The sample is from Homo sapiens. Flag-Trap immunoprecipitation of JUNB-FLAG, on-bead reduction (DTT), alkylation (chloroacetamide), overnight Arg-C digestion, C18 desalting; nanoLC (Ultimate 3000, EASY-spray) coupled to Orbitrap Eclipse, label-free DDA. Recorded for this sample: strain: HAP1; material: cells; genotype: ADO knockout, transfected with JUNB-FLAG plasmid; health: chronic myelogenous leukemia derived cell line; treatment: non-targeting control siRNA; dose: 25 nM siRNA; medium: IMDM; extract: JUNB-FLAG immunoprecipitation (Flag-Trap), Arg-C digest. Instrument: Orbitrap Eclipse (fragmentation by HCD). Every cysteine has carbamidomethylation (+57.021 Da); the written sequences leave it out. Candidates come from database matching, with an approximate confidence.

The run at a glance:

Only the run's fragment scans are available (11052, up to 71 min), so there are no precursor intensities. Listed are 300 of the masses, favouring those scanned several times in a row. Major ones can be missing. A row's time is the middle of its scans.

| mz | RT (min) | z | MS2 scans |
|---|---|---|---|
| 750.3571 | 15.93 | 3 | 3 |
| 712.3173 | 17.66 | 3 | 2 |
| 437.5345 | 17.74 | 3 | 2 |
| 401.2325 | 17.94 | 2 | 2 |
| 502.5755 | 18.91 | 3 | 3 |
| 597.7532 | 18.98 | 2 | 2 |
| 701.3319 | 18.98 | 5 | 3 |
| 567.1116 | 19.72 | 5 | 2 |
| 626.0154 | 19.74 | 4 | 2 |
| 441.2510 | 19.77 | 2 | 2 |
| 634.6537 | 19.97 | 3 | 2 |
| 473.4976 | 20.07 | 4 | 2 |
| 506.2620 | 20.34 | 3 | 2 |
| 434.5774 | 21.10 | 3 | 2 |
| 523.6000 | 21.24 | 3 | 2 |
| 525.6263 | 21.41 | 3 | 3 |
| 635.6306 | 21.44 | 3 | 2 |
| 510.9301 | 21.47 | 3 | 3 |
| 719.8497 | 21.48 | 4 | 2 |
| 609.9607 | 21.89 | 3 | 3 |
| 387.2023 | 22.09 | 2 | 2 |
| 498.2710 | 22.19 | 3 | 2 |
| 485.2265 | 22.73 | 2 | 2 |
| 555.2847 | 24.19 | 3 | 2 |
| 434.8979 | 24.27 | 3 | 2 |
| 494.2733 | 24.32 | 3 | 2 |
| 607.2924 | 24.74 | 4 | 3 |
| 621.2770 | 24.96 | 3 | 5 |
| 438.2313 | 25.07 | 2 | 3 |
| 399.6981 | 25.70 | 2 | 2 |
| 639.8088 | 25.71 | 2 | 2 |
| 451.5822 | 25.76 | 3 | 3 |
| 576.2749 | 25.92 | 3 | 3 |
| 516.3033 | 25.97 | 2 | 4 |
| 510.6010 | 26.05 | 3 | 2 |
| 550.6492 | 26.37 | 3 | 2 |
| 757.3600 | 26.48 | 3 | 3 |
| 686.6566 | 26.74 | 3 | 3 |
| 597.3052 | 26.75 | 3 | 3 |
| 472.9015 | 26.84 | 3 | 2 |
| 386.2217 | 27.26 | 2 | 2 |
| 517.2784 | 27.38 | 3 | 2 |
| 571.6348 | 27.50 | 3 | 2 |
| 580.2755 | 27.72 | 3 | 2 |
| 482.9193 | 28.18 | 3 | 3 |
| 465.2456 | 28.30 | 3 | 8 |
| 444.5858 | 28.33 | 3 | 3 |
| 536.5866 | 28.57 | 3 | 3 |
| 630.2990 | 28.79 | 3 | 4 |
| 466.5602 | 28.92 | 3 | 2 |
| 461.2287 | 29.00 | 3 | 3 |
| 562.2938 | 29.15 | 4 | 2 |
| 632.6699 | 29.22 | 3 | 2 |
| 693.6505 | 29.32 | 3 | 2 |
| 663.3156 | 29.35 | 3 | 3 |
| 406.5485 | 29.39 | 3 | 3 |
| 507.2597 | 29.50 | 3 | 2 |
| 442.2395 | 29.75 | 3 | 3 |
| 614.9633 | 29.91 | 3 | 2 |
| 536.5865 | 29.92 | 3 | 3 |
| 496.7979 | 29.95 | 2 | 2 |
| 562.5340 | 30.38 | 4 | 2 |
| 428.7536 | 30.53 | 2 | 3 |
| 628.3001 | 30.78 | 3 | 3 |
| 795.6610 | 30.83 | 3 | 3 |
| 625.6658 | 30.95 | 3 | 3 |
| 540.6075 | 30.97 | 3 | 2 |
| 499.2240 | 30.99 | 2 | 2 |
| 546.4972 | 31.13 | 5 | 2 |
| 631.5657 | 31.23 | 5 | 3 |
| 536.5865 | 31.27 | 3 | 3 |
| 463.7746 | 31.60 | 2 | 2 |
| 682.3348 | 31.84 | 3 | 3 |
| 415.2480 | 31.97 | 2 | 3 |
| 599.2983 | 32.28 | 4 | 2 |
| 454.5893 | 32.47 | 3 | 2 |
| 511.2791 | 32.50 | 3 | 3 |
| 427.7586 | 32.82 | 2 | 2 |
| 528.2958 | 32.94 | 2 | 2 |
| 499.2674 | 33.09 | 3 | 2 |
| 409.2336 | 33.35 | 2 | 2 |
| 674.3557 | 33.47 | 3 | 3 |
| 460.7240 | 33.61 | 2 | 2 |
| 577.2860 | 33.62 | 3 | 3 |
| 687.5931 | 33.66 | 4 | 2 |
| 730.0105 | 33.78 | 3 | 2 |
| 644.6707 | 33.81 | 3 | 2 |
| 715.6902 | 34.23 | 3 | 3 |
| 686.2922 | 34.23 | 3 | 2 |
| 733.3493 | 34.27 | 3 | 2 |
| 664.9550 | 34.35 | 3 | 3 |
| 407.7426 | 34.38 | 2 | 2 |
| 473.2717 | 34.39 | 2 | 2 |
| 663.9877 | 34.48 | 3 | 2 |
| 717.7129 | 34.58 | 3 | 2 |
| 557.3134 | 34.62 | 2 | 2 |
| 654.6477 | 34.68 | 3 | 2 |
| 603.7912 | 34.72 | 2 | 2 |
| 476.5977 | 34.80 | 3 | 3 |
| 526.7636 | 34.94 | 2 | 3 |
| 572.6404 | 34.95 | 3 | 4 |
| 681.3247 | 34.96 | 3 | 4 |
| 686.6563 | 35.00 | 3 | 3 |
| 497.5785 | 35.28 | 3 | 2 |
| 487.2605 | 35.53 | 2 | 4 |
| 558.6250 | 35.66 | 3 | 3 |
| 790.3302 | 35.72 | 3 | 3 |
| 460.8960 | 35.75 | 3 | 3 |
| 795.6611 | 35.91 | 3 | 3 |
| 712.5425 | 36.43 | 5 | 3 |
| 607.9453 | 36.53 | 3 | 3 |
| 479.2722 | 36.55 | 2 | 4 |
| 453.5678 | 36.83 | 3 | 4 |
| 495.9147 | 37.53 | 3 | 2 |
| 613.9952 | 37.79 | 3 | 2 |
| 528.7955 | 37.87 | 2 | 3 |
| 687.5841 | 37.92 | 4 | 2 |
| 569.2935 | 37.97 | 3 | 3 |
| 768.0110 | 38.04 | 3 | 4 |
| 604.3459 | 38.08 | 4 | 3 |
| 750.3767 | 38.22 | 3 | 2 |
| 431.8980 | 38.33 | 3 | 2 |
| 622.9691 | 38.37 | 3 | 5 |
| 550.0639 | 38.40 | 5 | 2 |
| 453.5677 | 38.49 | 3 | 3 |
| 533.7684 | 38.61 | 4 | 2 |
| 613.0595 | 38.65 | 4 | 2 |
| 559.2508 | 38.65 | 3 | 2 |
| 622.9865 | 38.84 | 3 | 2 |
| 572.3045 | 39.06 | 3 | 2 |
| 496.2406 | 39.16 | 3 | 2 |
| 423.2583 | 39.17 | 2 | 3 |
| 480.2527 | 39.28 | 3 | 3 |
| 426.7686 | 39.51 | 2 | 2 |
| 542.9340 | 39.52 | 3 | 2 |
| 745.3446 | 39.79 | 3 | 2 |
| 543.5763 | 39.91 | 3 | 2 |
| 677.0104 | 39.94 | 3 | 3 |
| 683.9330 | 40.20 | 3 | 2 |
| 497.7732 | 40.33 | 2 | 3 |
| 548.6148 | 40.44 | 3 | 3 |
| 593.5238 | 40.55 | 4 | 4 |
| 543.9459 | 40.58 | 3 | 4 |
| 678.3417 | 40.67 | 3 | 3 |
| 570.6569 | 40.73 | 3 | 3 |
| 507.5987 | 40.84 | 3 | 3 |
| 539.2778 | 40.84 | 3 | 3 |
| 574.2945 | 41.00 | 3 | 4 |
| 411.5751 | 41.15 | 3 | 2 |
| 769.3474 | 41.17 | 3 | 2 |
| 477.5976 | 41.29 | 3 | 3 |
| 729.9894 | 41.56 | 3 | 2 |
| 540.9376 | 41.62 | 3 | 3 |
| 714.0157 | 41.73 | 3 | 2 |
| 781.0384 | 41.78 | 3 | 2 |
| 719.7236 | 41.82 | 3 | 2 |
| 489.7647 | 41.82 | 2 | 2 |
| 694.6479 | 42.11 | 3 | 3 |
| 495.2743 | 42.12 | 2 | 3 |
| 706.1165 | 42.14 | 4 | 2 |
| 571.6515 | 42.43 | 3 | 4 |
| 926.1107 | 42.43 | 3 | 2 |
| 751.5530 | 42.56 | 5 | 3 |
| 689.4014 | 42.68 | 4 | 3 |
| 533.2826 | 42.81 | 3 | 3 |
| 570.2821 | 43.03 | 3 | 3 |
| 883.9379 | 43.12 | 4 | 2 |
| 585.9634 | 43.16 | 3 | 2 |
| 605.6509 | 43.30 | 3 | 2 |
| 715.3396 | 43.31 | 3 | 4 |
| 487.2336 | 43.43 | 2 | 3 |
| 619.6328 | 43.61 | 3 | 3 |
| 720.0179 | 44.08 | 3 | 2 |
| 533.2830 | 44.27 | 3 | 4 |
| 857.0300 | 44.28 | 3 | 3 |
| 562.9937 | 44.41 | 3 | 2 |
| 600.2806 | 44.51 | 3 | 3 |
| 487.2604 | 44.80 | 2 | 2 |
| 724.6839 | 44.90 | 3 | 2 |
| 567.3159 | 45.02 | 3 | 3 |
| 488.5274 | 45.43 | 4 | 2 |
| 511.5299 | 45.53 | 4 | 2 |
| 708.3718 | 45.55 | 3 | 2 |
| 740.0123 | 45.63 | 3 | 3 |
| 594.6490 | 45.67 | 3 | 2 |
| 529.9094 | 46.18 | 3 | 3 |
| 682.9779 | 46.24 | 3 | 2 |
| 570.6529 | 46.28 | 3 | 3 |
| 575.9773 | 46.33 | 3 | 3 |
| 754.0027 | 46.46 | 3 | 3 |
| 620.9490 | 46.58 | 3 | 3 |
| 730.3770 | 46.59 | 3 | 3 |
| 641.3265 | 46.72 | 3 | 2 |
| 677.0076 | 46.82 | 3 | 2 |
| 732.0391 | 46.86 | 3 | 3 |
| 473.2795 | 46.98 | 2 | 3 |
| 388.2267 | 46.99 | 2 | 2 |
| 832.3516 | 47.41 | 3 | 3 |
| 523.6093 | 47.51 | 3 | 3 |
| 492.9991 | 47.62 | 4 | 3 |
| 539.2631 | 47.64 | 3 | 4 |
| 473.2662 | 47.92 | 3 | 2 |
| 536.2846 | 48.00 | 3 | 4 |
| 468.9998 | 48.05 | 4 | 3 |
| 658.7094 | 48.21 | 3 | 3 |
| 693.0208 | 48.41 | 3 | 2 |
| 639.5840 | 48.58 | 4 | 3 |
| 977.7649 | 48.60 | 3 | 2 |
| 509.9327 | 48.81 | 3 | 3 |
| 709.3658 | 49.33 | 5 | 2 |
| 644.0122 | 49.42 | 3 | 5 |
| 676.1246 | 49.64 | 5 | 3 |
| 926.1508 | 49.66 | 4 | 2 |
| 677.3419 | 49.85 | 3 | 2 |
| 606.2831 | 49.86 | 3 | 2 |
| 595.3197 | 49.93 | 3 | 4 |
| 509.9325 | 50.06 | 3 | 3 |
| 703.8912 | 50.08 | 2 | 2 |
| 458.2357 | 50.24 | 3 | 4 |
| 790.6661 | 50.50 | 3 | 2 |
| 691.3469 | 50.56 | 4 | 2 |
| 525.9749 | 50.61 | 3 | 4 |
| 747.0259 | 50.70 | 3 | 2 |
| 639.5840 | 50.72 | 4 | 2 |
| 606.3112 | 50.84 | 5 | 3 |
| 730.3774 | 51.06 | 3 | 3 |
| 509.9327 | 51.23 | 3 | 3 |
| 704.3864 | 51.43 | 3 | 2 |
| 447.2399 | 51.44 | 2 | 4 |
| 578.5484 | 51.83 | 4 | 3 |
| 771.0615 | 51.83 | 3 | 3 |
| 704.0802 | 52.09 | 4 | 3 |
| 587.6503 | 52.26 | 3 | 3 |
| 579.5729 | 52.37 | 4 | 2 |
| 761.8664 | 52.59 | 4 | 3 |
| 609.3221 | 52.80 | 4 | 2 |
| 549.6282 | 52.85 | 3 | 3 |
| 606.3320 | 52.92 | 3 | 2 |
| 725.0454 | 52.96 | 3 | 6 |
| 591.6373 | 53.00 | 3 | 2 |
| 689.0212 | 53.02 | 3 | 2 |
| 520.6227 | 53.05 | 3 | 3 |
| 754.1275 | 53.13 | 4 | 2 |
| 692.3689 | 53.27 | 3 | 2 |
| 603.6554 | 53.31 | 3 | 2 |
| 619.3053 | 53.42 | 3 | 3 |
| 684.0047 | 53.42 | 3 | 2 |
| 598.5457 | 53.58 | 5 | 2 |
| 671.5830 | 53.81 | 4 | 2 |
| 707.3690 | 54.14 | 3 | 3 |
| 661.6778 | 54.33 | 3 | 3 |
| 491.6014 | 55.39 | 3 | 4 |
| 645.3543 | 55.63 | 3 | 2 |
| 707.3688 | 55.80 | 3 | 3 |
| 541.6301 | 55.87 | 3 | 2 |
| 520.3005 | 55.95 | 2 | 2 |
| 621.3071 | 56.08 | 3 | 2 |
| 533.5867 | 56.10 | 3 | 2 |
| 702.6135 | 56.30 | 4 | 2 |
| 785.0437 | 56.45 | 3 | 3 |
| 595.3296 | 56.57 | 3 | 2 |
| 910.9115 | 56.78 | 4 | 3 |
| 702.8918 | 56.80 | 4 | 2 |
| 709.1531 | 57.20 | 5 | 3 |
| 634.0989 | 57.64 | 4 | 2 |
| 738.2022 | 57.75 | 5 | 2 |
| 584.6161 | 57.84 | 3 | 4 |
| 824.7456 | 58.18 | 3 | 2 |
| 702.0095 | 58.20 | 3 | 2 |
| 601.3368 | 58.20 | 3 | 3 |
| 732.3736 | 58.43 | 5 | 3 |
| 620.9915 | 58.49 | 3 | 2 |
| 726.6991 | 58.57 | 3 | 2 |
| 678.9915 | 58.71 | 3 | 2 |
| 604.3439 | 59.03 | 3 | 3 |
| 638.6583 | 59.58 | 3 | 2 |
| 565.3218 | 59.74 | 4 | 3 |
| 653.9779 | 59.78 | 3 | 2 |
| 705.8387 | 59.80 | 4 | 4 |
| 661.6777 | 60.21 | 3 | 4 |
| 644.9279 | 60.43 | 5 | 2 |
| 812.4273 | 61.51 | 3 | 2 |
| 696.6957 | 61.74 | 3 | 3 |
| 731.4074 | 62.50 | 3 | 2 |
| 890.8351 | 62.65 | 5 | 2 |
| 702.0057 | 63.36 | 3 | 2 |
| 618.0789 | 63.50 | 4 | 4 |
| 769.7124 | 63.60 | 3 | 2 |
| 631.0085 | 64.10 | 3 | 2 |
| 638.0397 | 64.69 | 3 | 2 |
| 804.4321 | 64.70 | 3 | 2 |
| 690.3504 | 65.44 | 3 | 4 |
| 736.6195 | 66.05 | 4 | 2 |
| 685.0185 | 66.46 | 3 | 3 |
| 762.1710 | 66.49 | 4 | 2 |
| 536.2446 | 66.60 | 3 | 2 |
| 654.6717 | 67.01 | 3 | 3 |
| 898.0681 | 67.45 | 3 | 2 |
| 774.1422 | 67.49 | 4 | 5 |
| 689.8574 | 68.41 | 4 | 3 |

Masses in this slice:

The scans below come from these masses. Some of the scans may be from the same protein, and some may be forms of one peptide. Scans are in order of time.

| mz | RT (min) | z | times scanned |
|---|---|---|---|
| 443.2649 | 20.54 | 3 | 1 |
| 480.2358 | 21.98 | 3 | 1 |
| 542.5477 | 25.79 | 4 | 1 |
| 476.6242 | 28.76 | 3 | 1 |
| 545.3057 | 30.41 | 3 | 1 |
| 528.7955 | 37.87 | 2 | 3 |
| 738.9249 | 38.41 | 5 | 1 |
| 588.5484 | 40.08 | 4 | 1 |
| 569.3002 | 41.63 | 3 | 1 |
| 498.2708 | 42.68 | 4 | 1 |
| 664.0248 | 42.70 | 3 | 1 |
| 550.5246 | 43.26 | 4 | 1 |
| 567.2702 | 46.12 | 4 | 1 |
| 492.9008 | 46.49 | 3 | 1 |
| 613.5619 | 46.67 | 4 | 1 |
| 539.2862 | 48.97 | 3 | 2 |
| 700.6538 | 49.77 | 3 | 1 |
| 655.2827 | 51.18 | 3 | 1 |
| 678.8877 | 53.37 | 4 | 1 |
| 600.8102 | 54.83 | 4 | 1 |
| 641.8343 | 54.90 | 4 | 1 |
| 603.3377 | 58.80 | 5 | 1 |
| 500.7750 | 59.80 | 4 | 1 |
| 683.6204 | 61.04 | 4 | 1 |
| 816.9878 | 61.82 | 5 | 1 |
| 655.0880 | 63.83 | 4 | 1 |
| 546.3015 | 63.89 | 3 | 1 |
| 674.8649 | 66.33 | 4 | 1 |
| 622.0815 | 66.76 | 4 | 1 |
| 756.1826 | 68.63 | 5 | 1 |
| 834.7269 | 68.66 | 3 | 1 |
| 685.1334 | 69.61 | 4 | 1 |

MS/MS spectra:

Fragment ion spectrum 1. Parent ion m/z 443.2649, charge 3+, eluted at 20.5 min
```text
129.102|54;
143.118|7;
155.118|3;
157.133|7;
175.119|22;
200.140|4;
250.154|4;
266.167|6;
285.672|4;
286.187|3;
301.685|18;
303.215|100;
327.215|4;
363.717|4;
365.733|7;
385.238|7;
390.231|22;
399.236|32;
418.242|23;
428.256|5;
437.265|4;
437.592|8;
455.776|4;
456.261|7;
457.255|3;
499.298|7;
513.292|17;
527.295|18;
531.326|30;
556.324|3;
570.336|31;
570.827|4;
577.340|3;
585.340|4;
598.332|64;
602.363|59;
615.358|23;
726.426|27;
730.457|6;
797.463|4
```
Ions assigned:
y1	175.12
y2	303.22
y3	418.24
y4	531.33
y4 2+	266.17
y5	602.36
y5 2+	301.69
y6	730.46
y6 2+	365.73
b3	327.22
b4	456.26
b5	527.30
b6	598.33
b7	726.43
b7 2+	363.72
b8	797.46
b8 2+	399.24
b9 2+	455.78
b10 2+	513.29
b11 2+	577.34
y2-NH3	286.19
y5-NH3	585.34
y8-NH3 2+	428.26
y10-H2O 2+	570.34
y10-NH3 2+	570.83
b8-H2O 2+	390.23
a2	143.12
a5	499.30
prec-H2O 3+	437.27
prec-NH3 3+	437.59
int. AK	200.14
Match: GIREAAKALDKR
Match probability: 0.99
Lower-ranked matches: none
Protein: Small ribosomal subunit protein eS12 (RPS12, P25398)

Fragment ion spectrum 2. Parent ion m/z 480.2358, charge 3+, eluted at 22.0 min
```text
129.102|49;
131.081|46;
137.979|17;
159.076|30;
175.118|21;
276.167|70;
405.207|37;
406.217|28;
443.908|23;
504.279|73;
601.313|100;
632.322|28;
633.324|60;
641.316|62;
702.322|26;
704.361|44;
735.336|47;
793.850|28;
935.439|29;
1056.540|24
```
Ions assigned:
y1	175.12
y2	276.17
y3	405.21
y4	504.28
y5	633.32
y6	704.36
b2	159.08
b7	735.34
b9	935.44
a2	131.08
Match: SAFRDGTAEVETR
Match probability: 0.99
Lower-ranked matches: none
Protein: Transcription factor IIIB 50 kDa subunit (BRF2, Q9HAW0)

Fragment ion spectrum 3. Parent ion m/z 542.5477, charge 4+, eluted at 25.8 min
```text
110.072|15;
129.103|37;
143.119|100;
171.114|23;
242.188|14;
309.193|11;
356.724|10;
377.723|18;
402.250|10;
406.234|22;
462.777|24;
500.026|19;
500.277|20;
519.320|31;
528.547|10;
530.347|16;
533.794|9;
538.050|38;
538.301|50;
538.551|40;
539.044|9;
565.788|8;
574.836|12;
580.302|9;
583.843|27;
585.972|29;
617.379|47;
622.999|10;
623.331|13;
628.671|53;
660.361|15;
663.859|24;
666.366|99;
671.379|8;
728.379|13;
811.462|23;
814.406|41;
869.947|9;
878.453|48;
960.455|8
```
Ions assigned:
y3	402.25
y4	530.35
y5	617.38
y5 2+	309.19
y6 2+	377.72
y7	811.46
y7 2+	406.23
y8 2+	462.78
y9 2+	519.32
y10 2+	583.84
y11 2+	663.86
y12 2+	728.38
y14 2+	814.41
y15 2+	878.45
y15 3+	585.97
y16 3+	628.67
y17 3+	666.37
y17 4+	500.03
b2	171.11
b7 2+	356.72
b10 2+	565.79
y10-H2O 2+	574.84
y15-NH3 2+	869.95
a2	143.12
prec-H2O 4+	538.05
prec-NH3 4+	538.30
int. LK	242.19
immonium H	110.07
y17 4+ 13C	500.28
prec-NH3 4+ 13C	538.55
Match: GILKKGDECELLGHSKNIR
Match probability: 0.99
Lower-ranked matches: none
Protein: Elongation factor Tu, mitochondrial (TUFM, P49411)

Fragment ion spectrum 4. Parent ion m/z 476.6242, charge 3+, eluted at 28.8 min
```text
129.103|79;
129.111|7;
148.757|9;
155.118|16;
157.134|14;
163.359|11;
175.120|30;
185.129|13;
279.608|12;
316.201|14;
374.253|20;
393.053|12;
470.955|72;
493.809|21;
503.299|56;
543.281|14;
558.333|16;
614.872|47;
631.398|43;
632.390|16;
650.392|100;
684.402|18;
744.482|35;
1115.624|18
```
Ions assigned:
y1	175.12
y3	374.25
y4	503.30
y5	631.40
y5 2+	316.20
y6	744.48
y8 2+	493.81
y9 2+	558.33
y10 2+	614.87
y11 2+	650.39
b6	684.40
prec-NH3 3+	470.96
int. AI-CO	157.13
int. AI	185.13
Match: KAIEELLKEAKR
Match probability: 0.99
Lower-ranked matches: none
Protein: Protein POLR1D, isoform 2 (POLR1D, P0DPB5)

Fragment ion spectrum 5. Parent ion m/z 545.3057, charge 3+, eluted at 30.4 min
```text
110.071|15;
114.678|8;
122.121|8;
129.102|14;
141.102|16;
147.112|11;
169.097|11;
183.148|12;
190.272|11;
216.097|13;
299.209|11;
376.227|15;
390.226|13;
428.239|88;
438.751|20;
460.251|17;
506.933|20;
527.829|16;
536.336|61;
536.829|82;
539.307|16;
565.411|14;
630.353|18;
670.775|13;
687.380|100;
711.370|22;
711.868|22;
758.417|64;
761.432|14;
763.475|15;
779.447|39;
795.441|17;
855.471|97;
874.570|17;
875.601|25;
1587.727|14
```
Ions assigned:
y4	460.25
y6	630.35
y7	687.38
y8	758.42
y9	855.47
y9 2+	428.24
b7	779.45
b7 2+	390.23
b8 2+	438.75
b7-H2O	761.43
prec-H2O 3+	539.31
int. PA-CO	141.10
int. PA	169.10
immonium H	110.07
Match: HSKLLAEPAGGLVGER
Match probability: 0.90
Lower-ranked matches: none
Protein: Inositol-tetrakisphosphate 1-kinase (ITPK1, Q13572)

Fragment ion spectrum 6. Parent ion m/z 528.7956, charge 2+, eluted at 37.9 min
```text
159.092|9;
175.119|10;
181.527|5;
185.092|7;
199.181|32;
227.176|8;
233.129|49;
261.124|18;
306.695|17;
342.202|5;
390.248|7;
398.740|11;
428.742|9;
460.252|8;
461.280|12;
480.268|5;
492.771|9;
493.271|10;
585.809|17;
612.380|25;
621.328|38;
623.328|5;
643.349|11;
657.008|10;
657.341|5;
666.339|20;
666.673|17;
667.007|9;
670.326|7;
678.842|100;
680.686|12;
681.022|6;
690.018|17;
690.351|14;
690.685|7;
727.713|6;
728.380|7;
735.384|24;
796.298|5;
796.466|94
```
Ions assigned: no ion series assigned
Match: unknown

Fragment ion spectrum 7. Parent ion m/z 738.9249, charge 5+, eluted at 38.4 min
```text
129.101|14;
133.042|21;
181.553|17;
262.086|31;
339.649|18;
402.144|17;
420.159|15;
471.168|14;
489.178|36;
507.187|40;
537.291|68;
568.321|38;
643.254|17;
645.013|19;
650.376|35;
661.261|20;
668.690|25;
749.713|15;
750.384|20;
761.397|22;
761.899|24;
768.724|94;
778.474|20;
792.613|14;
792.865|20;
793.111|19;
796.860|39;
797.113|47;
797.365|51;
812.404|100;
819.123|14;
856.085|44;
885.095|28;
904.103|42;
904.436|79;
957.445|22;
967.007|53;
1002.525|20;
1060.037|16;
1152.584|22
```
Ions assigned:
y4	537.29
y5	650.38
y6	778.47
y11 2+	568.32
y15 2+	761.40
y18 2+	967.01
y18 3+	645.01
y19 2+	1002.53
y19 3+	668.69
y20 2+	1060.04
y21 3+	749.71
y22 2+	1152.58
y22 3+	768.72
y23 3+	812.40
y24 3+	856.09
y25 3+	885.10
y26 3+	904.10
y27 3+	957.45
b2	262.09
b4	420.16
b5	507.19
b7	661.26
b4-H2O	402.14
b5-H2O	489.18
b7-H2O	643.25
immonium C(cam)	133.04
y15 2+ 13C	761.90
y26 3+ 13C	904.44
Match: TCSASPGCCGSMMGQDAPWKAEADAGGTAKLPHQR
Match probability: 0.99
Lower-ranked matches: none
Protein: Inositol-tetrakisphosphate 1-kinase (ITPK1, Q13572)

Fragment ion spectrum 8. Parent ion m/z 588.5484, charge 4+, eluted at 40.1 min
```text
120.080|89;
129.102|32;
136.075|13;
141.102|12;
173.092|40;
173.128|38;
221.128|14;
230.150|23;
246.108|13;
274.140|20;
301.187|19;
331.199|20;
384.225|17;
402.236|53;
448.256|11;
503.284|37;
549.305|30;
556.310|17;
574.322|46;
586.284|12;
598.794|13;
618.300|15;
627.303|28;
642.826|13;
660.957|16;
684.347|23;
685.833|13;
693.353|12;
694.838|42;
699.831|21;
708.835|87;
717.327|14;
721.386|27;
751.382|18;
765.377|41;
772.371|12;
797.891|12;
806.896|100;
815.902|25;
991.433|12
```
Ions assigned:
y2	173.09
y3	274.14
y4	402.24
y5	503.28
y6	574.32
y7	721.39
b3	246.11
b12 2+	598.79
b13 2+	627.30
b14 2+	708.84
b15 2+	765.38
b16 2+	815.90
b20 3+	693.35
y4-H2O	384.23
y6-H2O	556.31
b13-H2O 2+	618.30
b14-H2O 2+	699.83
b16-H2O 2+	806.90
int. TK	230.15
int. ATK	301.19
int. TKT	331.20
int. FATK	448.26
immonium F	120.08
immonium Y	136.08
Match: SGTPMKEAVGHTGYLTFATKTPG
Match probability: 0.99
Lower-ranked matches: none
Protein: tRNA (adenine(58)-N(1))-methyltransferase catalytic subunit TRMT61A (TRMT61A, Q96FX7)

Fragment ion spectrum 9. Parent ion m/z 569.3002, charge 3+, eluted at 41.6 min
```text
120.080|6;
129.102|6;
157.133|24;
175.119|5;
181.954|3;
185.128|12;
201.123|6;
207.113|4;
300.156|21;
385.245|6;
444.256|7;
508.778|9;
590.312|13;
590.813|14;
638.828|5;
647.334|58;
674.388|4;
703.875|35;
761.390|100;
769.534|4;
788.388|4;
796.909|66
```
Ions assigned:
y1	175.12
y6	674.39
y8 2+	444.26
y9 2+	508.78
y10 2+	590.31
y11 2+	647.33
y12 2+	703.88
y13 2+	761.39
y14 2+	796.91
b2	185.13
b3	300.16
y11-NH3 2+	638.83
y14-NH3 2+	788.39
a2	157.13
y10 2+ 13C	590.81
Match: LADINYEGRLEAVSR
Match probability: 0.99
Lower-ranked matches: none
Protein: Nuclear pore complex protein Nup98-Nup96 (NUP98, P52948)

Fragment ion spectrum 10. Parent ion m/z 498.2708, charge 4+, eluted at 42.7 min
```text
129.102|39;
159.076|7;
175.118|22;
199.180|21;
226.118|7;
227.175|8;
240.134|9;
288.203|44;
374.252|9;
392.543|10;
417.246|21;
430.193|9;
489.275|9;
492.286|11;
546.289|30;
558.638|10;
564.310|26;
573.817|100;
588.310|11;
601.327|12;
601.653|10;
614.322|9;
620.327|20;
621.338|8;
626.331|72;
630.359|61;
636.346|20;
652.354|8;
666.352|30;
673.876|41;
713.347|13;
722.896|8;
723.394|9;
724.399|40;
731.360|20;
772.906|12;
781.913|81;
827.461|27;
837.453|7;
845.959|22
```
Ions assigned:
y1	175.12
y2	288.20
y3	417.25
y4	546.29
y7	827.46
y8 2+	492.29
y9 2+	573.82
y10 2+	630.36
y11 2+	673.88
y12 2+	724.40
y13 2+	781.91
y14 2+	845.96
y14 3+	564.31
y16 3+	626.33
b7	731.36
b12 2+	666.35
b13 2+	722.90
y13-H2O 2+	772.91
y14-NH3 2+	837.45
b7-H2O	713.35
int. GEKD	430.19
b13 2+ 13C	723.39
Match: LGEKDTSLYRPALEELR
Match probability: 0.99
Lower-ranked matches: none
Protein: 26S proteasome non-ATPase regulatory subunit 2 (PSMD2, Q13200)

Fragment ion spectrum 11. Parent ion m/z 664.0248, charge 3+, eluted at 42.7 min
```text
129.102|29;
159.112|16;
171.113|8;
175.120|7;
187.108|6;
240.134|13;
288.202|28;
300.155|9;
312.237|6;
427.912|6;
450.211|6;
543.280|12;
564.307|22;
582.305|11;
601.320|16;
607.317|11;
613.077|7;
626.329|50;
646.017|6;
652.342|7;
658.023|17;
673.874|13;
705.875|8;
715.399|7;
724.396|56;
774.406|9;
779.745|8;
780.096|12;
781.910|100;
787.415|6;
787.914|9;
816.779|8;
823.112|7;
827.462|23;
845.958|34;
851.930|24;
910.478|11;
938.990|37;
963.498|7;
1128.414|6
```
Same neutral mass as scan 10, at another charge and at about the same time. The peaks in common include that scan's y2, y7, y11 2+, y12 2+, y13 2+, y14 2+, y14 3+ and y16 3+.
Ions assigned:
y1	175.12
y2	288.20
y7	827.46
y11 2+	673.87
y12 2+	724.40
y13 2+	781.91
y14 2+	845.96
y14 3+	564.31
y15 2+	910.48
y16 2+	938.99
y16 3+	626.33
b2	171.11
b3	300.16
b5	543.28
b10 2+	582.31
b14 2+	787.42
b15 2+	851.93
y12-H2O 2+	715.40
prec-H2O 3+	658.02
b14 2+ 13C	787.91
Match: LGEKDTSLYRPALEELR
Match probability: 0.99
Lower-ranked matches: none
Protein: 26S proteasome non-ATPase regulatory subunit 2 (PSMD2, Q13200)

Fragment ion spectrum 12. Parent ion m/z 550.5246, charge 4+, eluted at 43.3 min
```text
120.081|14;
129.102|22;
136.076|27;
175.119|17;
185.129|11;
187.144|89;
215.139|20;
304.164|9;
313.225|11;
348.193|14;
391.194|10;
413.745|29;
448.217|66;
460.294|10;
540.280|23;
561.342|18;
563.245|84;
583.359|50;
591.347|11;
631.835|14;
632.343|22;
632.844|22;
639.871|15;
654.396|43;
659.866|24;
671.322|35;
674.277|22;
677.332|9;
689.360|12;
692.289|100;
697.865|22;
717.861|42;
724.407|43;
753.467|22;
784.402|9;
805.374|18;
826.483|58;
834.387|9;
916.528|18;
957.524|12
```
Ions assigned:
y1	175.12
y2	304.16
y3	391.19
y4	448.22
y5	563.25
y6	692.29
y7	805.37
b3	313.23
b4	460.29
b5	561.34
b6	724.41
b12 2+	632.34
b13 2+	697.87
y6-H2O	674.28
int. PKGAGE	540.28
immonium F	120.08
immonium Y	136.08
b12 2+ 13C	632.84
Match: KALFTYPKGAGEMLEDGSER
Match probability: 0.99
Lower-ranked matches: none
Protein: Anaphase-promoting complex subunit 16 (ANAPC16, Q96DE5)
Another precursor seems to contribute: LAYVAPTIPR (2+, m/z 550.83): b2 185.13, b3 348.19, y5 583.36, y6 654.40, y7 753.47, y8 916.53

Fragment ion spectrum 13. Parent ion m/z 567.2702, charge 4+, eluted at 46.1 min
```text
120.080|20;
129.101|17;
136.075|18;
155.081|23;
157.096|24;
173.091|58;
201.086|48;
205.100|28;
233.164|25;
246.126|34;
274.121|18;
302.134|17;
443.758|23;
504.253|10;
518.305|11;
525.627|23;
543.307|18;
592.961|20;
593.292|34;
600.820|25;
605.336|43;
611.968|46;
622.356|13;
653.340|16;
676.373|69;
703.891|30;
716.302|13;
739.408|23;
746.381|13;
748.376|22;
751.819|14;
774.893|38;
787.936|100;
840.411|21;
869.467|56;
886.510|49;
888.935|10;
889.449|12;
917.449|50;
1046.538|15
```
Ions assigned:
y4	518.31
y5	605.34
y6	676.37
y8	886.51
y8 2+	443.76
y9	1046.54
y11 2+	653.34
y12 2+	746.38
y13 2+	774.89
y14 2+	840.41
y15 2+	888.94
y15 3+	592.96
y16 2+	917.45
y16 3+	611.97
b2	201.09
b3	302.13
a2	173.09
int. GP	155.08
y15 3+ 13C	593.29
Match: AETMGPMGWMKCPLASTNKR
Match probability: 0.99
Lower-ranked matches: none
Protein: Protein POLR1D, isoform 2 (POLR1D, P0DPB5)

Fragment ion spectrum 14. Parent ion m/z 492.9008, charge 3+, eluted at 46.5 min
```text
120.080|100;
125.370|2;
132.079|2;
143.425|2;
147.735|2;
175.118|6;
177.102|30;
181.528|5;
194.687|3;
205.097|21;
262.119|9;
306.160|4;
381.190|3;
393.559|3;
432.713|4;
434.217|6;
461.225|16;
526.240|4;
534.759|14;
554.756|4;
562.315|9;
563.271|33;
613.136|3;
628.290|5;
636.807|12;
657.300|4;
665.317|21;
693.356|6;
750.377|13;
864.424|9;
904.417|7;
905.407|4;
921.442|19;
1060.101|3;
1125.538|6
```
Ions assigned:
y1	175.12
y2	306.16
y3	434.22
y4	562.32
y5	693.36
y6	750.38
y7	864.42
y7 2+	432.71
y8	921.44
y8 2+	461.23
y9 2+	534.76
y10	1125.54
y10 2+	563.27
y11 2+	636.81
y12 2+	665.32
b2	205.10
y8-NH3	904.42
y9-NH3 2+	526.24
y10-NH3 2+	554.76
y11-NH3 2+	628.29
a2	177.10
int. GFG	262.12
immonium F	120.08
Match: FGFGFGNGMKQMR
Match probability: 0.99
Lower-ranked matches: none
Protein: A-kinase anchor protein 8-like (AKAP8L, Q9ULX6)

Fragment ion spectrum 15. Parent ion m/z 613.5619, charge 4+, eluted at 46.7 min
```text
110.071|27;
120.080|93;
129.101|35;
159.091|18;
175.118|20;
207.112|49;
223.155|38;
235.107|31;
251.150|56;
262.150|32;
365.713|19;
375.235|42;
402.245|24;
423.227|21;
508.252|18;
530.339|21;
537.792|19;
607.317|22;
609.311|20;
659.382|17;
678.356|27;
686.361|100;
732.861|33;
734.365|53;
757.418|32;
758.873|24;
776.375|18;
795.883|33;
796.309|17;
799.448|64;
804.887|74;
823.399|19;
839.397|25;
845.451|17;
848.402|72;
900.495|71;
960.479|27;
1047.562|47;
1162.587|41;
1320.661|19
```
Ions assigned:
y1	175.12
y3	402.25
y4	530.34
y5	659.38
y6 2+	365.71
y7	845.45
y7 2+	423.23
y8	960.48
y12 2+	758.87
y13 2+	823.40
y19 3+	734.37
b2	251.15
b5	508.25
b6	607.32
b7	678.36
a2	223.16
prec-NH3 4+	609.31
immonium H	110.07
immonium W	159.09
Match: HLAGEVAKEWQELDDAEKVQR
Match probability: 0.99
Lower-ranked matches: none
Protein: 26S proteasome non-ATPase regulatory subunit 2 (PSMD2, Q13200)

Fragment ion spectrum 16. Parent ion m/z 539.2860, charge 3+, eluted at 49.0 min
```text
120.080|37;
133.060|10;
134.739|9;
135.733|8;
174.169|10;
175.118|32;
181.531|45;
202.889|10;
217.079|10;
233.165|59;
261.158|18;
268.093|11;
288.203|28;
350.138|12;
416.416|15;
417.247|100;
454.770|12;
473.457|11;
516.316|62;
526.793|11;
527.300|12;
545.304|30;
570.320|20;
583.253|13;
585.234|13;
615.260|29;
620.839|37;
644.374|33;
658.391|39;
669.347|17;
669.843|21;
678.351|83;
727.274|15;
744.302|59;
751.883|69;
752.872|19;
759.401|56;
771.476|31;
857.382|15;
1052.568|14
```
Ions assigned:
y1	175.12
y2	288.20
y3	417.25
y4	545.30
y5	658.39
y6	771.48
y7 2+	454.77
y9	1052.57
y9 2+	526.79
y10 2+	570.32
y11 2+	620.84
y12 2+	678.35
y13 2+	751.88
b2	261.16
y4-H2O	527.30
y12-H2O 2+	669.35
y12-NH3 2+	669.84
a2	233.17
immonium F	120.08
Match: IFDTSSGHLIQELR
Match probability: 0.99
Lower-ranked matches: none
Protein: WD repeat domain phosphoinositide-interacting protein 3 (WDR45B, Q5MNZ6)
Another precursor seems to contribute: TPCQQELDQVLER (3+, m/z 539.26): y4 516.32, b5 615.26, y5 644.37, b6 744.30, y6 759.40, b7 857.38

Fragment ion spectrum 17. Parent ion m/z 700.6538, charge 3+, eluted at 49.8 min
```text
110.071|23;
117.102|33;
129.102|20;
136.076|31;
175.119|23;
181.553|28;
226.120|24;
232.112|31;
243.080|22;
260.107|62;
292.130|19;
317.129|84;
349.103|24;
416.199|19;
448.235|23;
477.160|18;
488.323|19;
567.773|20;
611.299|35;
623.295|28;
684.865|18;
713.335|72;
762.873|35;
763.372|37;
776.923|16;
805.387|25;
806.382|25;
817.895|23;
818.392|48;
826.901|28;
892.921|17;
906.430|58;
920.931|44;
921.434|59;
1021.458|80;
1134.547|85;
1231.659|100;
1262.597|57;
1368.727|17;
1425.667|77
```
Ions assigned:
y1	175.12
y3	448.24
y4	611.30
y6	805.39
y7	906.43
y8	1021.46
y9	1134.55
y9 2+	567.77
y10	1262.60
y11	1425.67
y11 2+	713.34
y12 2+	762.87
y13 2+	826.90
y15 2+	920.93
b2	260.11
b3	317.13
y10-NH3 2+	623.30
y13-H2O 2+	817.90
y13-NH3 2+	818.39
a2	232.11
int. YQ	292.13
int. CGM	349.10
int. GMQV	416.20
int. CGMQ	477.16
immonium H	110.07
immonium Y	136.08
y12 2+ 13C	763.37
y15 2+ 13C	921.43
Match: VCGMQVYQLDTGHYLCR
Match probability: 0.99
Lower-ranked matches: none
Protein: Inositol hexakisphosphate kinase 1 (IP6K1, Q92551)

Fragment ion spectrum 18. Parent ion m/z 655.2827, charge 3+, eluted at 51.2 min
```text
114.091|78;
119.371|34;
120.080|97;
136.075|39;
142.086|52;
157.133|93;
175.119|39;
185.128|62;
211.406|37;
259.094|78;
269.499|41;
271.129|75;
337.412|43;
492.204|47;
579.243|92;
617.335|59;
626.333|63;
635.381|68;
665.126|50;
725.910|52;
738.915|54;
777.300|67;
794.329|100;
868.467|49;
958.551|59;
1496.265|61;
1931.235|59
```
Ions assigned:
y1	175.12
y4	492.20
y5	579.24
y7	794.33
b2	185.13
y7-NH3	777.30
a2	157.13
immonium F	120.08
immonium Y	136.08
Match: ALSMYEEAFQNTSDSDR
Match probability: 0.90
Lower-ranked matches: none
Protein: Nuclear pore complex protein Nup98-Nup96 (NUP98, P52948)

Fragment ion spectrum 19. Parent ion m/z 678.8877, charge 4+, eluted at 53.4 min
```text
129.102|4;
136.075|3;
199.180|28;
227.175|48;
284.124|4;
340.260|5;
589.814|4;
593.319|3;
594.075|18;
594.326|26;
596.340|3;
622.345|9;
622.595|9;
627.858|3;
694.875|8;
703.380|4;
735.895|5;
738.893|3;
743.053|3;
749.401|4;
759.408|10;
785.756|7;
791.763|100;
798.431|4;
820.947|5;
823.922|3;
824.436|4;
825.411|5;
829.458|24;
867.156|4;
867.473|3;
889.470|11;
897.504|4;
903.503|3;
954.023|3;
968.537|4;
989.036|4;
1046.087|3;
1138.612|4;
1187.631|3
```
Ions assigned:
y7	798.43
y8	897.50
y9	968.54
y12 2+	627.86
y14 2+	735.90
y16 2+	820.95
y17 2+	889.47
y17 3+	593.32
y19 2+	989.04
y22 2+	1138.61
y22 3+	759.41
y23 3+	791.76
y23 4+	594.08
y24 3+	829.46
y24 4+	622.35
y25 3+	867.16
b2	227.18
b3	340.26
y1-H2O	129.10
a2	199.18
int. PGE	284.12
int. PGELAK	596.34
immonium Y	136.08
y23 4+ 13C	594.33
y24 4+ 13C	622.60
Match: LLLPGELAKHAVSEGTKAVTKYTSAK
Match probability: 0.90
Lower-ranked matches: none
Protein: Histone H2B type 1-J (H2BC11, P06899) (or a close relative)

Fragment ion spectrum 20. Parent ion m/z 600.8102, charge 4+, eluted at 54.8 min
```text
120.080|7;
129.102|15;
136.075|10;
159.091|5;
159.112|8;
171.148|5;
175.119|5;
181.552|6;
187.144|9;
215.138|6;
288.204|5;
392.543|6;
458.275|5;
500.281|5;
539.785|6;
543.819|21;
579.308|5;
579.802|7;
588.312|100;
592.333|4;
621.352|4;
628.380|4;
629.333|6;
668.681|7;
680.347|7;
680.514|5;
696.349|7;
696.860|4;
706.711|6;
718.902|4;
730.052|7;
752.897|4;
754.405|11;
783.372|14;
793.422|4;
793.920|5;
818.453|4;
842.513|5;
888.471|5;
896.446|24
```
Ions assigned:
y1	175.12
y7	818.45
y9 2+	539.79
y10 2+	588.31
y10 3+	392.54
y12 2+	696.35
y13 2+	752.90
b7	783.37
b8	896.45
y10-H2O 2+	579.31
y10-NH3 2+	579.80
int. IT-CO	187.14
int. IT	215.14
immonium F	120.08
immonium Y	136.08
Match: KGTYFDAIITDPPYGIRESTR
Match probability: 0.90
Lower-ranked matches: none
Protein: tRNA (guanine(10)-N(2))-methyltransferase TRMT11 (TRMT11, Q7Z4G4)

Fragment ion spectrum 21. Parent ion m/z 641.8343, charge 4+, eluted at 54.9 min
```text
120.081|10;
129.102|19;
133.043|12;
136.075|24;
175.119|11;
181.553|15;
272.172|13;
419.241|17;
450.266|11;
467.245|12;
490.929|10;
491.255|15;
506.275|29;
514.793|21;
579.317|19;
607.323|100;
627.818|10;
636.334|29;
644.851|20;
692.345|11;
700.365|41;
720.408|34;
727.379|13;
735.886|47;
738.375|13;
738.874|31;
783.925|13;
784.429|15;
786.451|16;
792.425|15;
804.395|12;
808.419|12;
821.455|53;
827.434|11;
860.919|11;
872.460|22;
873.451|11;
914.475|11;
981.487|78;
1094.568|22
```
Ions assigned:
y1	175.12
y2	272.17
y3	419.24
y4	506.28
y5	607.32
y6	720.41
y7	821.46
y8	981.49
y9	1094.57
b7	786.45
b8 2+	450.27
b9 2+	514.79
b10 2+	579.32
b11 2+	636.33
b12 2+	700.37
b12 3+	467.25
b13 2+	735.89
b13 3+	490.93
b14 2+	792.43
b11-NH3 2+	627.82
b13-NH3 2+	727.38
immonium F	120.08
immonium C(cam)	133.04
Match: RKEATSILEENQALCTITSFPR
Match probability: 0.99
Lower-ranked matches: none
Protein: Glutamate--cysteine ligase catalytic subunit (GCLC, P48506)

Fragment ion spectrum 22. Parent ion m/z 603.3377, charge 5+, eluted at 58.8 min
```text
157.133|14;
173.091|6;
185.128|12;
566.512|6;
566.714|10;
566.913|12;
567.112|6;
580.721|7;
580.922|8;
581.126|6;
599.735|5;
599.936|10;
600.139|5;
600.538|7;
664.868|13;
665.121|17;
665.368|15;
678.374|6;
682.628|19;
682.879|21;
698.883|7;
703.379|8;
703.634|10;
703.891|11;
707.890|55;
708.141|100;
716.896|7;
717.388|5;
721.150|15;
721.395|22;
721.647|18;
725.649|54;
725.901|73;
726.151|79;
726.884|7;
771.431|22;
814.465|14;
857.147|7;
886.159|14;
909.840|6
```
Ions assigned:
y12 2+	698.88
y22 3+	857.15
y23 3+	886.16
y24 3+	909.84
y25 5+	566.51
y26 5+	580.72
b2	185.13
b22 3+	771.43
a2	157.13
prec-H2O 5+	599.74
prec-NH3 5+	599.94
y25 5+ 13C	566.71
y25 5+ 13C2	566.91
y25 5+ 13C3	567.11
y26 5+ 13C	580.92
y26 5+ 13C2	581.13
prec-NH3 5+ 13C	600.14
Match: IATASEKGTLIRIFDTSSGHLIQELRR
Match probability: 0.60
Lower-ranked matches: none
Protein: WD repeat domain phosphoinositide-interacting protein 3 (WDR45B, Q5MNZ6), if the peptide is right

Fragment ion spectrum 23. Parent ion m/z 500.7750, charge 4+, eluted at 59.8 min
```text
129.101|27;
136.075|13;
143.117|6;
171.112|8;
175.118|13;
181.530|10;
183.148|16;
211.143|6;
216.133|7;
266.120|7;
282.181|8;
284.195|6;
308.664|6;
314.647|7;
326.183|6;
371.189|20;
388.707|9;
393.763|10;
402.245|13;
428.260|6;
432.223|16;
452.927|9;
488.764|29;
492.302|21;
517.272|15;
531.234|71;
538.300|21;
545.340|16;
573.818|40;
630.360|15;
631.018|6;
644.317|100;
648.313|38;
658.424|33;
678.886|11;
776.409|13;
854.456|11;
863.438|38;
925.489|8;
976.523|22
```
Ions assigned:
y1	175.12
y3	402.25
y4	517.27
y5	648.31
y6	776.41
y6 2+	388.71
y7	863.44
y7 2+	432.22
y8	976.52
y8 2+	488.76
y8 3+	326.18
y9 2+	538.30
y10 2+	573.82
y11 2+	630.36
y12 2+	678.89
y12 3+	452.93
b4	531.23
b4 2+	266.12
b5	644.32
b6 2+	371.19
b7	854.46
b8	925.49
int. AV-CO	143.12
int. AV	171.11
int. LP-CO	183.15
int. LP	211.14
int. SK	216.13
int. PLA	282.18
int. LAV	284.20
Match: CRVDLPLAVLSKMDINR
Match probability: 0.99
Lower-ranked matches: none
Protein: dCTP pyrophosphatase 1 (DCTPP1, Q9H773)

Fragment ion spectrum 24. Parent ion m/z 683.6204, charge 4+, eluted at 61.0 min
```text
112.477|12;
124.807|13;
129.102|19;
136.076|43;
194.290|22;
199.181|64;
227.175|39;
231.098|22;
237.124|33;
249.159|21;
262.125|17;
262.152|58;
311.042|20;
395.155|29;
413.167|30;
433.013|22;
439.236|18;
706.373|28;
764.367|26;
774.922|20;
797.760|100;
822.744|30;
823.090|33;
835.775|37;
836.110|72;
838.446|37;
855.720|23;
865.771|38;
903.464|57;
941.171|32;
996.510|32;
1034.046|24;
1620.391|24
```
Ions assigned:
y2	262.15
y7	838.45
y17 2+	1034.05
y20 3+	797.76
y21 3+	835.78
b2	227.18
a2	199.18
int. LNPN	439.24
immonium Y	136.08
y21 3+ 13C	836.11
Match: LLNPNIAKMKEDILYHFNLTTSR
Match probability: 0.60
Lower-ranked matches: none
Protein: Uridine phosphorylase 1 (UPP1, Q16831), if the peptide is right

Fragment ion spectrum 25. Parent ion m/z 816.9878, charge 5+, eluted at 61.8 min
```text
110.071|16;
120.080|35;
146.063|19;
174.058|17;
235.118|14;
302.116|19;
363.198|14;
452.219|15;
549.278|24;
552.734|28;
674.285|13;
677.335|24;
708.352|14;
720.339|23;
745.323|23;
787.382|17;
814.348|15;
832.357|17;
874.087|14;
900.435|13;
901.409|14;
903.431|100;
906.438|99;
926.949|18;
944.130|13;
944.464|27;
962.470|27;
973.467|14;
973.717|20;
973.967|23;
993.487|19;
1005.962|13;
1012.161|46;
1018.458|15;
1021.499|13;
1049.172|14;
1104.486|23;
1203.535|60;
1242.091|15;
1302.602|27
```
Ions assigned:
y3	363.20
y4	549.28
y5	677.34
y7	903.43
y7 2+	452.22
y8	1018.46
y10	1203.54
y11	1302.60
y12 2+	720.34
y16 2+	926.95
y17 2+	962.47
y21 2+	1242.09
y22 3+	874.09
y23 3+	906.44
y24 3+	944.13
y26 3+	1012.16
b1	174.06
b2	302.12
b5	674.29
b6	745.32
b7	832.36
b10 2+	552.73
b17 2+	1005.96
b7-H2O	814.35
a1	146.06
int. PH	235.12
immonium H	110.07
immonium F	120.08
y24 3+ 13C	944.46
Match: (ac)-MQEKDASSQGFLPHFQHFATQAIHVGQDPEQWTSR
Match probability: 0.99
Lower-ranked matches: none
Protein: Cystathionine gamma-lyase (CTH, P32929)

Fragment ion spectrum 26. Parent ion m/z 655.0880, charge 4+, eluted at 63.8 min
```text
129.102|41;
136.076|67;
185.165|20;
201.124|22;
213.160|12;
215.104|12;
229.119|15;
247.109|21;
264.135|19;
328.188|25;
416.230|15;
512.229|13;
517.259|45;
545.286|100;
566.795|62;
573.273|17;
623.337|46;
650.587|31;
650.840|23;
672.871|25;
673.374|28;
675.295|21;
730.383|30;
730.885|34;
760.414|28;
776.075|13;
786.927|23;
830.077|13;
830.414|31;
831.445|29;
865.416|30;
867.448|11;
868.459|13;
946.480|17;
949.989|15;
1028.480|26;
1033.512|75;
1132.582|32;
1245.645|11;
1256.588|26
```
Ions assigned:
y4	545.29
y6	760.41
y7	831.45
y7 2+	416.23
y8	946.48
y9	1033.51
y9 2+	517.26
y10	1132.58
y10 2+	566.80
y11 2+	623.34
y12 2+	672.87
y13 2+	730.38
y14 2+	786.93
y15 2+	868.46
y16 2+	949.99
y20 3+	776.08
y5-H2O 2+	328.19
b5-H2O	573.27
b7-NH3	865.42
b8-NH3	1028.48
b10-NH3	1256.59
a2	264.14
prec-H2O 4+	650.59
prec-NH3 4+	650.84
int. VL-CO	185.17
int. LD-CO	201.12
int. VL	213.16
int. DV	215.10
int. LD	229.12
immonium Y	136.08
y12 2+ 13C	673.37
y13 2+ 13C	730.89
Match: QYGLEKYYLDVLVSDASKPSWR
Match probability: 0.99
Lower-ranked matches: none
Protein: tRNA (guanine(10)-N(2))-methyltransferase TRMT11 (TRMT11, Q7Z4G4)

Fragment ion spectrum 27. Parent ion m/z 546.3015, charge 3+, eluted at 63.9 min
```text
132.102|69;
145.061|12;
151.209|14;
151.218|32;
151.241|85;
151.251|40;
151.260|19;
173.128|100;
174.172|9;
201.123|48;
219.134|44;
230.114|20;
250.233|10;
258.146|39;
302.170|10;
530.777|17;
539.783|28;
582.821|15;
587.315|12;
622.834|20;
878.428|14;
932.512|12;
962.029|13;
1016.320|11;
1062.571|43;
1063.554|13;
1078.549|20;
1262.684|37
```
Ions assigned:
y1	132.10
y2	219.13
b2	201.12
b3	302.17
b9	1078.55
b9 2+	539.78
b11	1262.68
y3-H2O	258.15
b9-H2O 2+	530.78
b10-H2O 2+	587.32
b11-H2O 2+	622.83
a2	173.13
int. GS	145.06
int. TQ	230.11
Match: SLTQSYLRELAVGSL
Match probability: 0.90
Lower-ranked matches: none
Protein: Nuclear pore complex protein Nup98-Nup96 (NUP98, P52948)

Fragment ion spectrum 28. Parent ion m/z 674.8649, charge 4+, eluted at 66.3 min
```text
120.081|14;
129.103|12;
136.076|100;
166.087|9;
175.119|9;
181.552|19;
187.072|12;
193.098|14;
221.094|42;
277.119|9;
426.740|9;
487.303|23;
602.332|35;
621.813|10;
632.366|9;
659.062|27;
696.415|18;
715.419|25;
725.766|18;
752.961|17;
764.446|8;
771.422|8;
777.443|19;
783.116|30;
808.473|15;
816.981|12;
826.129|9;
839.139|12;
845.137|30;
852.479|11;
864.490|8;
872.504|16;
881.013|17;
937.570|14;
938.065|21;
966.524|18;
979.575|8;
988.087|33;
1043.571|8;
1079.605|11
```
Ions assigned:
y1	175.12
y5	487.30
y6	602.33
y7	715.42
y8	852.48
y8 2+	426.74
y9	966.52
y10	1079.61
y12 2+	632.37
y13 2+	696.42
y14 2+	752.96
y15 2+	816.98
y16 2+	881.01
y17 2+	937.57
y18 2+	988.09
y18 3+	659.06
y20 3+	725.77
y22 3+	783.12
y23 3+	826.13
y24 3+	845.14
b2	221.09
y15-NH3 2+	808.47
y16-NH3 2+	872.50
y18-NH3 2+	979.58
a2	193.10
int. GE	187.07
immonium Y	136.08
y17 2+ 13C	938.07
Match: YGEGDSLTLQQLKALLNHLDVGVGR
Match probability: 0.99
Lower-ranked matches: none
Protein: Metal cation symporter ZIP14 (SLC39A14, Q15043)

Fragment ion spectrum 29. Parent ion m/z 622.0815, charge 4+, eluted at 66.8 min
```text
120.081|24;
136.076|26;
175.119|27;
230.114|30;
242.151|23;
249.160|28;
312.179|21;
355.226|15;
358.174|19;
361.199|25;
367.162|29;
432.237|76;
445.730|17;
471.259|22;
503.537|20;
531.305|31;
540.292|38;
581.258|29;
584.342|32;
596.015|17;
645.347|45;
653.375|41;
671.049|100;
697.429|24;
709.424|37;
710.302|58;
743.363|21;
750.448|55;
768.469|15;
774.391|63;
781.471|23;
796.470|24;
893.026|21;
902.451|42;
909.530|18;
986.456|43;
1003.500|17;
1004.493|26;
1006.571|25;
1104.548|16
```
Ions assigned:
y1	175.12
y2	361.20
y3	432.24
y4	531.31
y5	645.35
y6	774.39
y7	902.45
y8	1003.50
y9	1104.55
b2	230.11
b3	358.17
b4	471.26
b5	584.34
b6	697.43
b7	768.47
y13-H2O 2+	743.36
b7-H2O	750.45
int. QL	242.15
Match: TQQLLLATLQEAATTQENVAWR
Match probability: 0.99
Lower-ranked matches: none
Protein: Ubiquinol-cytochrome-c reductase complex assembly factor 3 (UQCC3, Q6UW78)
Another precursor seems to contribute: LYPPGDVDEIPEWVHQLVIQKLVEHR (5+, m/z 622.74): y2 312.18, y4 540.29, y5 653.38, y6 781.47, y7 909.53, b9 986.46

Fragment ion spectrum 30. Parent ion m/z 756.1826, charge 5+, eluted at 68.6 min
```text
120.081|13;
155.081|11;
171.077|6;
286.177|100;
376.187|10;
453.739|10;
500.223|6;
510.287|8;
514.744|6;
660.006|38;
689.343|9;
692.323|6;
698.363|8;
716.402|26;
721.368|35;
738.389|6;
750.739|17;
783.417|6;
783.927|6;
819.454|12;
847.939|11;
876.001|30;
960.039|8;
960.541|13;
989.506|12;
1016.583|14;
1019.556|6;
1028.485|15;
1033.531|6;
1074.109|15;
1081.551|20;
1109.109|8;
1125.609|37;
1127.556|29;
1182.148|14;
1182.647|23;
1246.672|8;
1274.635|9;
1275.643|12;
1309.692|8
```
Ions assigned:
y13 2+	698.36
y15 2+	783.42
y16 2+	847.94
y18 2+	989.51
y18 3+	660.01
y20 2+	1081.55
y20 3+	721.37
b11	1028.49
b11 2+	514.74
b12	1127.56
b13	1274.64
int. FLD	376.19
immonium F	120.08
b13 13C	1275.64
Match: SGFGVSHVADAVFLDIPSPWEAVGHAWDALKVEGGR
Match probability: 0.60
Lower-ranked matches: none
Protein: tRNA (adenine(58)-N(1))-methyltransferase catalytic subunit TRMT61A (TRMT61A, Q96FX7), if the peptide is right

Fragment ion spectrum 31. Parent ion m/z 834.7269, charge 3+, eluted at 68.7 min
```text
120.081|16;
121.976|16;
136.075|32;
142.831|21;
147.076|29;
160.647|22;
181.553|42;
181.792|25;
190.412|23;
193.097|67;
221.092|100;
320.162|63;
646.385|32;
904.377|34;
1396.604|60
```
Ions assigned:
y1	147.08
y11	1396.60
b2	221.09
b3	320.16
a2	193.10
immonium F	120.08
immonium Y	136.08
Match: GYVFGLENLISIM(ox)EQMRDENQ
Match probability: 0.45
Lower-ranked matches: GYVFGLENLISIMEQM(ox)RDENQ, 0.15
Same sequence; the site is what is uncertain.
Protein: Inositol hexakisphosphate kinase 1 (IP6K1, Q92551), if the peptide is right

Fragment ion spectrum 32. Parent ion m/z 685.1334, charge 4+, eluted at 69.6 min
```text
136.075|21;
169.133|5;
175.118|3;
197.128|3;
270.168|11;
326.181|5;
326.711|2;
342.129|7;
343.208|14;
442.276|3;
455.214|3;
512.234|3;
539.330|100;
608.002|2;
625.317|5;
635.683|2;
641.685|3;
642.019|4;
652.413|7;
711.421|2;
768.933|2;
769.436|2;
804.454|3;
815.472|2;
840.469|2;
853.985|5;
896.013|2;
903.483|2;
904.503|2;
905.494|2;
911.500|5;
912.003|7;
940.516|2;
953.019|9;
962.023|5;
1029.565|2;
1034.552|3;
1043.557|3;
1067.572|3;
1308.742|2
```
Ions assigned:
y1	175.12
y3	343.21
y4	442.28
y5	539.33
y5 2+	270.17
y6	652.41
y6 2+	326.71
y7	815.47
b3	342.13
b4	455.21
b5	512.23
b6	625.32
b10	1067.57
b12	1308.74
b13 2+	711.42
b14 2+	768.93
b15 2+	804.45
b16 2+	853.99
b17 2+	911.50
b17 3+	608.00
b18 2+	962.02
b18 3+	641.69
b19 2+	1043.56
y3-NH3	326.18
b18-H2O 2+	953.02
b19-H2O 2+	1034.55
int. PV-CO	169.13
int. PV	197.13
immonium Y	136.08
b18 3+ 13C	642.02
b14 2+ 13C	769.44
b17 2+ 13C	912.00
Match: DPELGLKSVQKLLDAVDTYIPVPAR
Match probability: 0.99
Lower-ranked matches: none
Protein: Elongation factor Tu, mitochondrial (TUFM, P49411)

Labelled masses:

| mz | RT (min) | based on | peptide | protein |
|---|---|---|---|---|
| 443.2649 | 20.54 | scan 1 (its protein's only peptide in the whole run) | GIREAAKALDKR | RPS12 (rests on one peptide) |
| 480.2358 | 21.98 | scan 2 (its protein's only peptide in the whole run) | SAFRDGTAEVETR | BRF2 (rests on one peptide) |
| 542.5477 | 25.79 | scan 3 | GILKKGDECELLGHSKNIR | TUFM |
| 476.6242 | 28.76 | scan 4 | KAIEELLKEAKR | POLR1D |
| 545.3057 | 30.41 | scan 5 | HSKLLAEPAGGLVGER | ITPK1 |
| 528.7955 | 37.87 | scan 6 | unknown | - |
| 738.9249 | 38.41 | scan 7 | TCSASPGCCGSMMGQDAPWKAEADAGGTAKLPHQR | ITPK1 |
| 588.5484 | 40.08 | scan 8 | SGTPMKEAVGHTGYLTFATKTPG | TRMT61A |
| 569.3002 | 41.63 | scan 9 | LADINYEGRLEAVSR | NUP98 |
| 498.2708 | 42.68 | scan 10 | LGEKDTSLYRPALEELR | PSMD2 |
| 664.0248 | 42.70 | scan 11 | LGEKDTSLYRPALEELR | PSMD2 |
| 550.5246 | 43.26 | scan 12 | KALFTYPKGAGEMLEDGSER | ANAPC16 |
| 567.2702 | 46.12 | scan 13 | AETMGPMGWMKCPLASTNKR | POLR1D |
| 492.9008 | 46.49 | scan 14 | FGFGFGNGMKQMR | AKAP8L |
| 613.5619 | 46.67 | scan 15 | HLAGEVAKEWQELDDAEKVQR | PSMD2 |
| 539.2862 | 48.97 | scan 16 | IFDTSSGHLIQELR | WDR45B |
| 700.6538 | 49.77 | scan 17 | VCGMQVYQLDTGHYLCR | IP6K1 |
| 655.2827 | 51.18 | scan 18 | ALSMYEEAFQNTSDSDR | NUP98 |
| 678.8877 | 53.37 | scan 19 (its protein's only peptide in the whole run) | LLLPGELAKHAVSEGTKAVTKYTSAK | H2BC11 (or a close relative) (rests on one peptide) |
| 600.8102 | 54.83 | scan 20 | KGTYFDAIITDPPYGIRESTR | TRMT11 |
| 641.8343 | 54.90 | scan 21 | RKEATSILEENQALCTITSFPR | GCLC |
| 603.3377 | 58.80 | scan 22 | IATASEKGTLIRIFDTSSGHLIQELRR (uncertain) | WDR45B, if the peptide is right |
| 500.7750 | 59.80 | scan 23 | CRVDLPLAVLSKMDINR | DCTPP1 |
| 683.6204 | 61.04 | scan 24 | LLNPNIAKMKEDILYHFNLTTSR (uncertain) | UPP1, if the peptide is right |
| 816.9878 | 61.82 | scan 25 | (ac)-MQEKDASSQGFLPHFQHFATQAIHVGQDPEQWTSR | CTH |
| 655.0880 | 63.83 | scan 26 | QYGLEKYYLDVLVSDASKPSWR | TRMT11 |
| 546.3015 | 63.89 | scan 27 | SLTQSYLRELAVGSL | NUP98 |
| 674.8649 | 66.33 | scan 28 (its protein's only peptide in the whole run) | YGEGDSLTLQQLKALLNHLDVGVGR | SLC39A14 (rests on one peptide) |
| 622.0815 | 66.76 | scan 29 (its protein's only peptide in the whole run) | TQQLLLATLQEAATTQENVAWR | UQCC3 (rests on one peptide) |
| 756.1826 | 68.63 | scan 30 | SGFGVSHVADAVFLDIPSPWEAVGHAWDALKVEGGR (uncertain) | TRMT61A, if the peptide is right |
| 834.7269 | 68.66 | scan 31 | GYVFGLENLISIM(ox)EQMRDENQ (only a guess) | IP6K1, if the peptide is right |
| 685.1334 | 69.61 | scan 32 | DPELGLKSVQKLLDAVDTYIPVPAR | TUFM |

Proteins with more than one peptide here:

- Scans 3 and 32: 2 peptides of Elongation factor Tu, mitochondrial (TUFM, P49411). These scans cover residues 231-255 and 285-303 of its 455 residues.
- Scans 4 and 13: 2 peptides of Protein POLR1D, isoform 2 (POLR1D, P0DPB5). These scans cover residues 10-21 and 26-45 of its 122 residues.
- Scans 5 and 7: 2 peptides of Inositol-tetrakisphosphate 1-kinase (ITPK1, Q13572). These scans cover residues 338-388 of its 414 residues.
- Scans 9, 18 and 27: 3 peptides of Nuclear pore complex protein Nup98-Nup96 (NUP98, P52948). These scans cover residues 843-857, 1445-1461 and 1803-1817 of its 1817 residues.
- Scans 10, 11 and 15: 2 peptides of 26S proteasome non-ATPase regulatory subunit 2 (PSMD2, Q13200). These scans cover residues 63-79 and 161-181 of its 908 residues.
- Scans 20 and 26: 2 peptides of tRNA (guanine(10)-N(2))-methyltransferase TRMT11 (TRMT11, Q7Z4G4). These scans cover residues 276-318 of its 463 residues.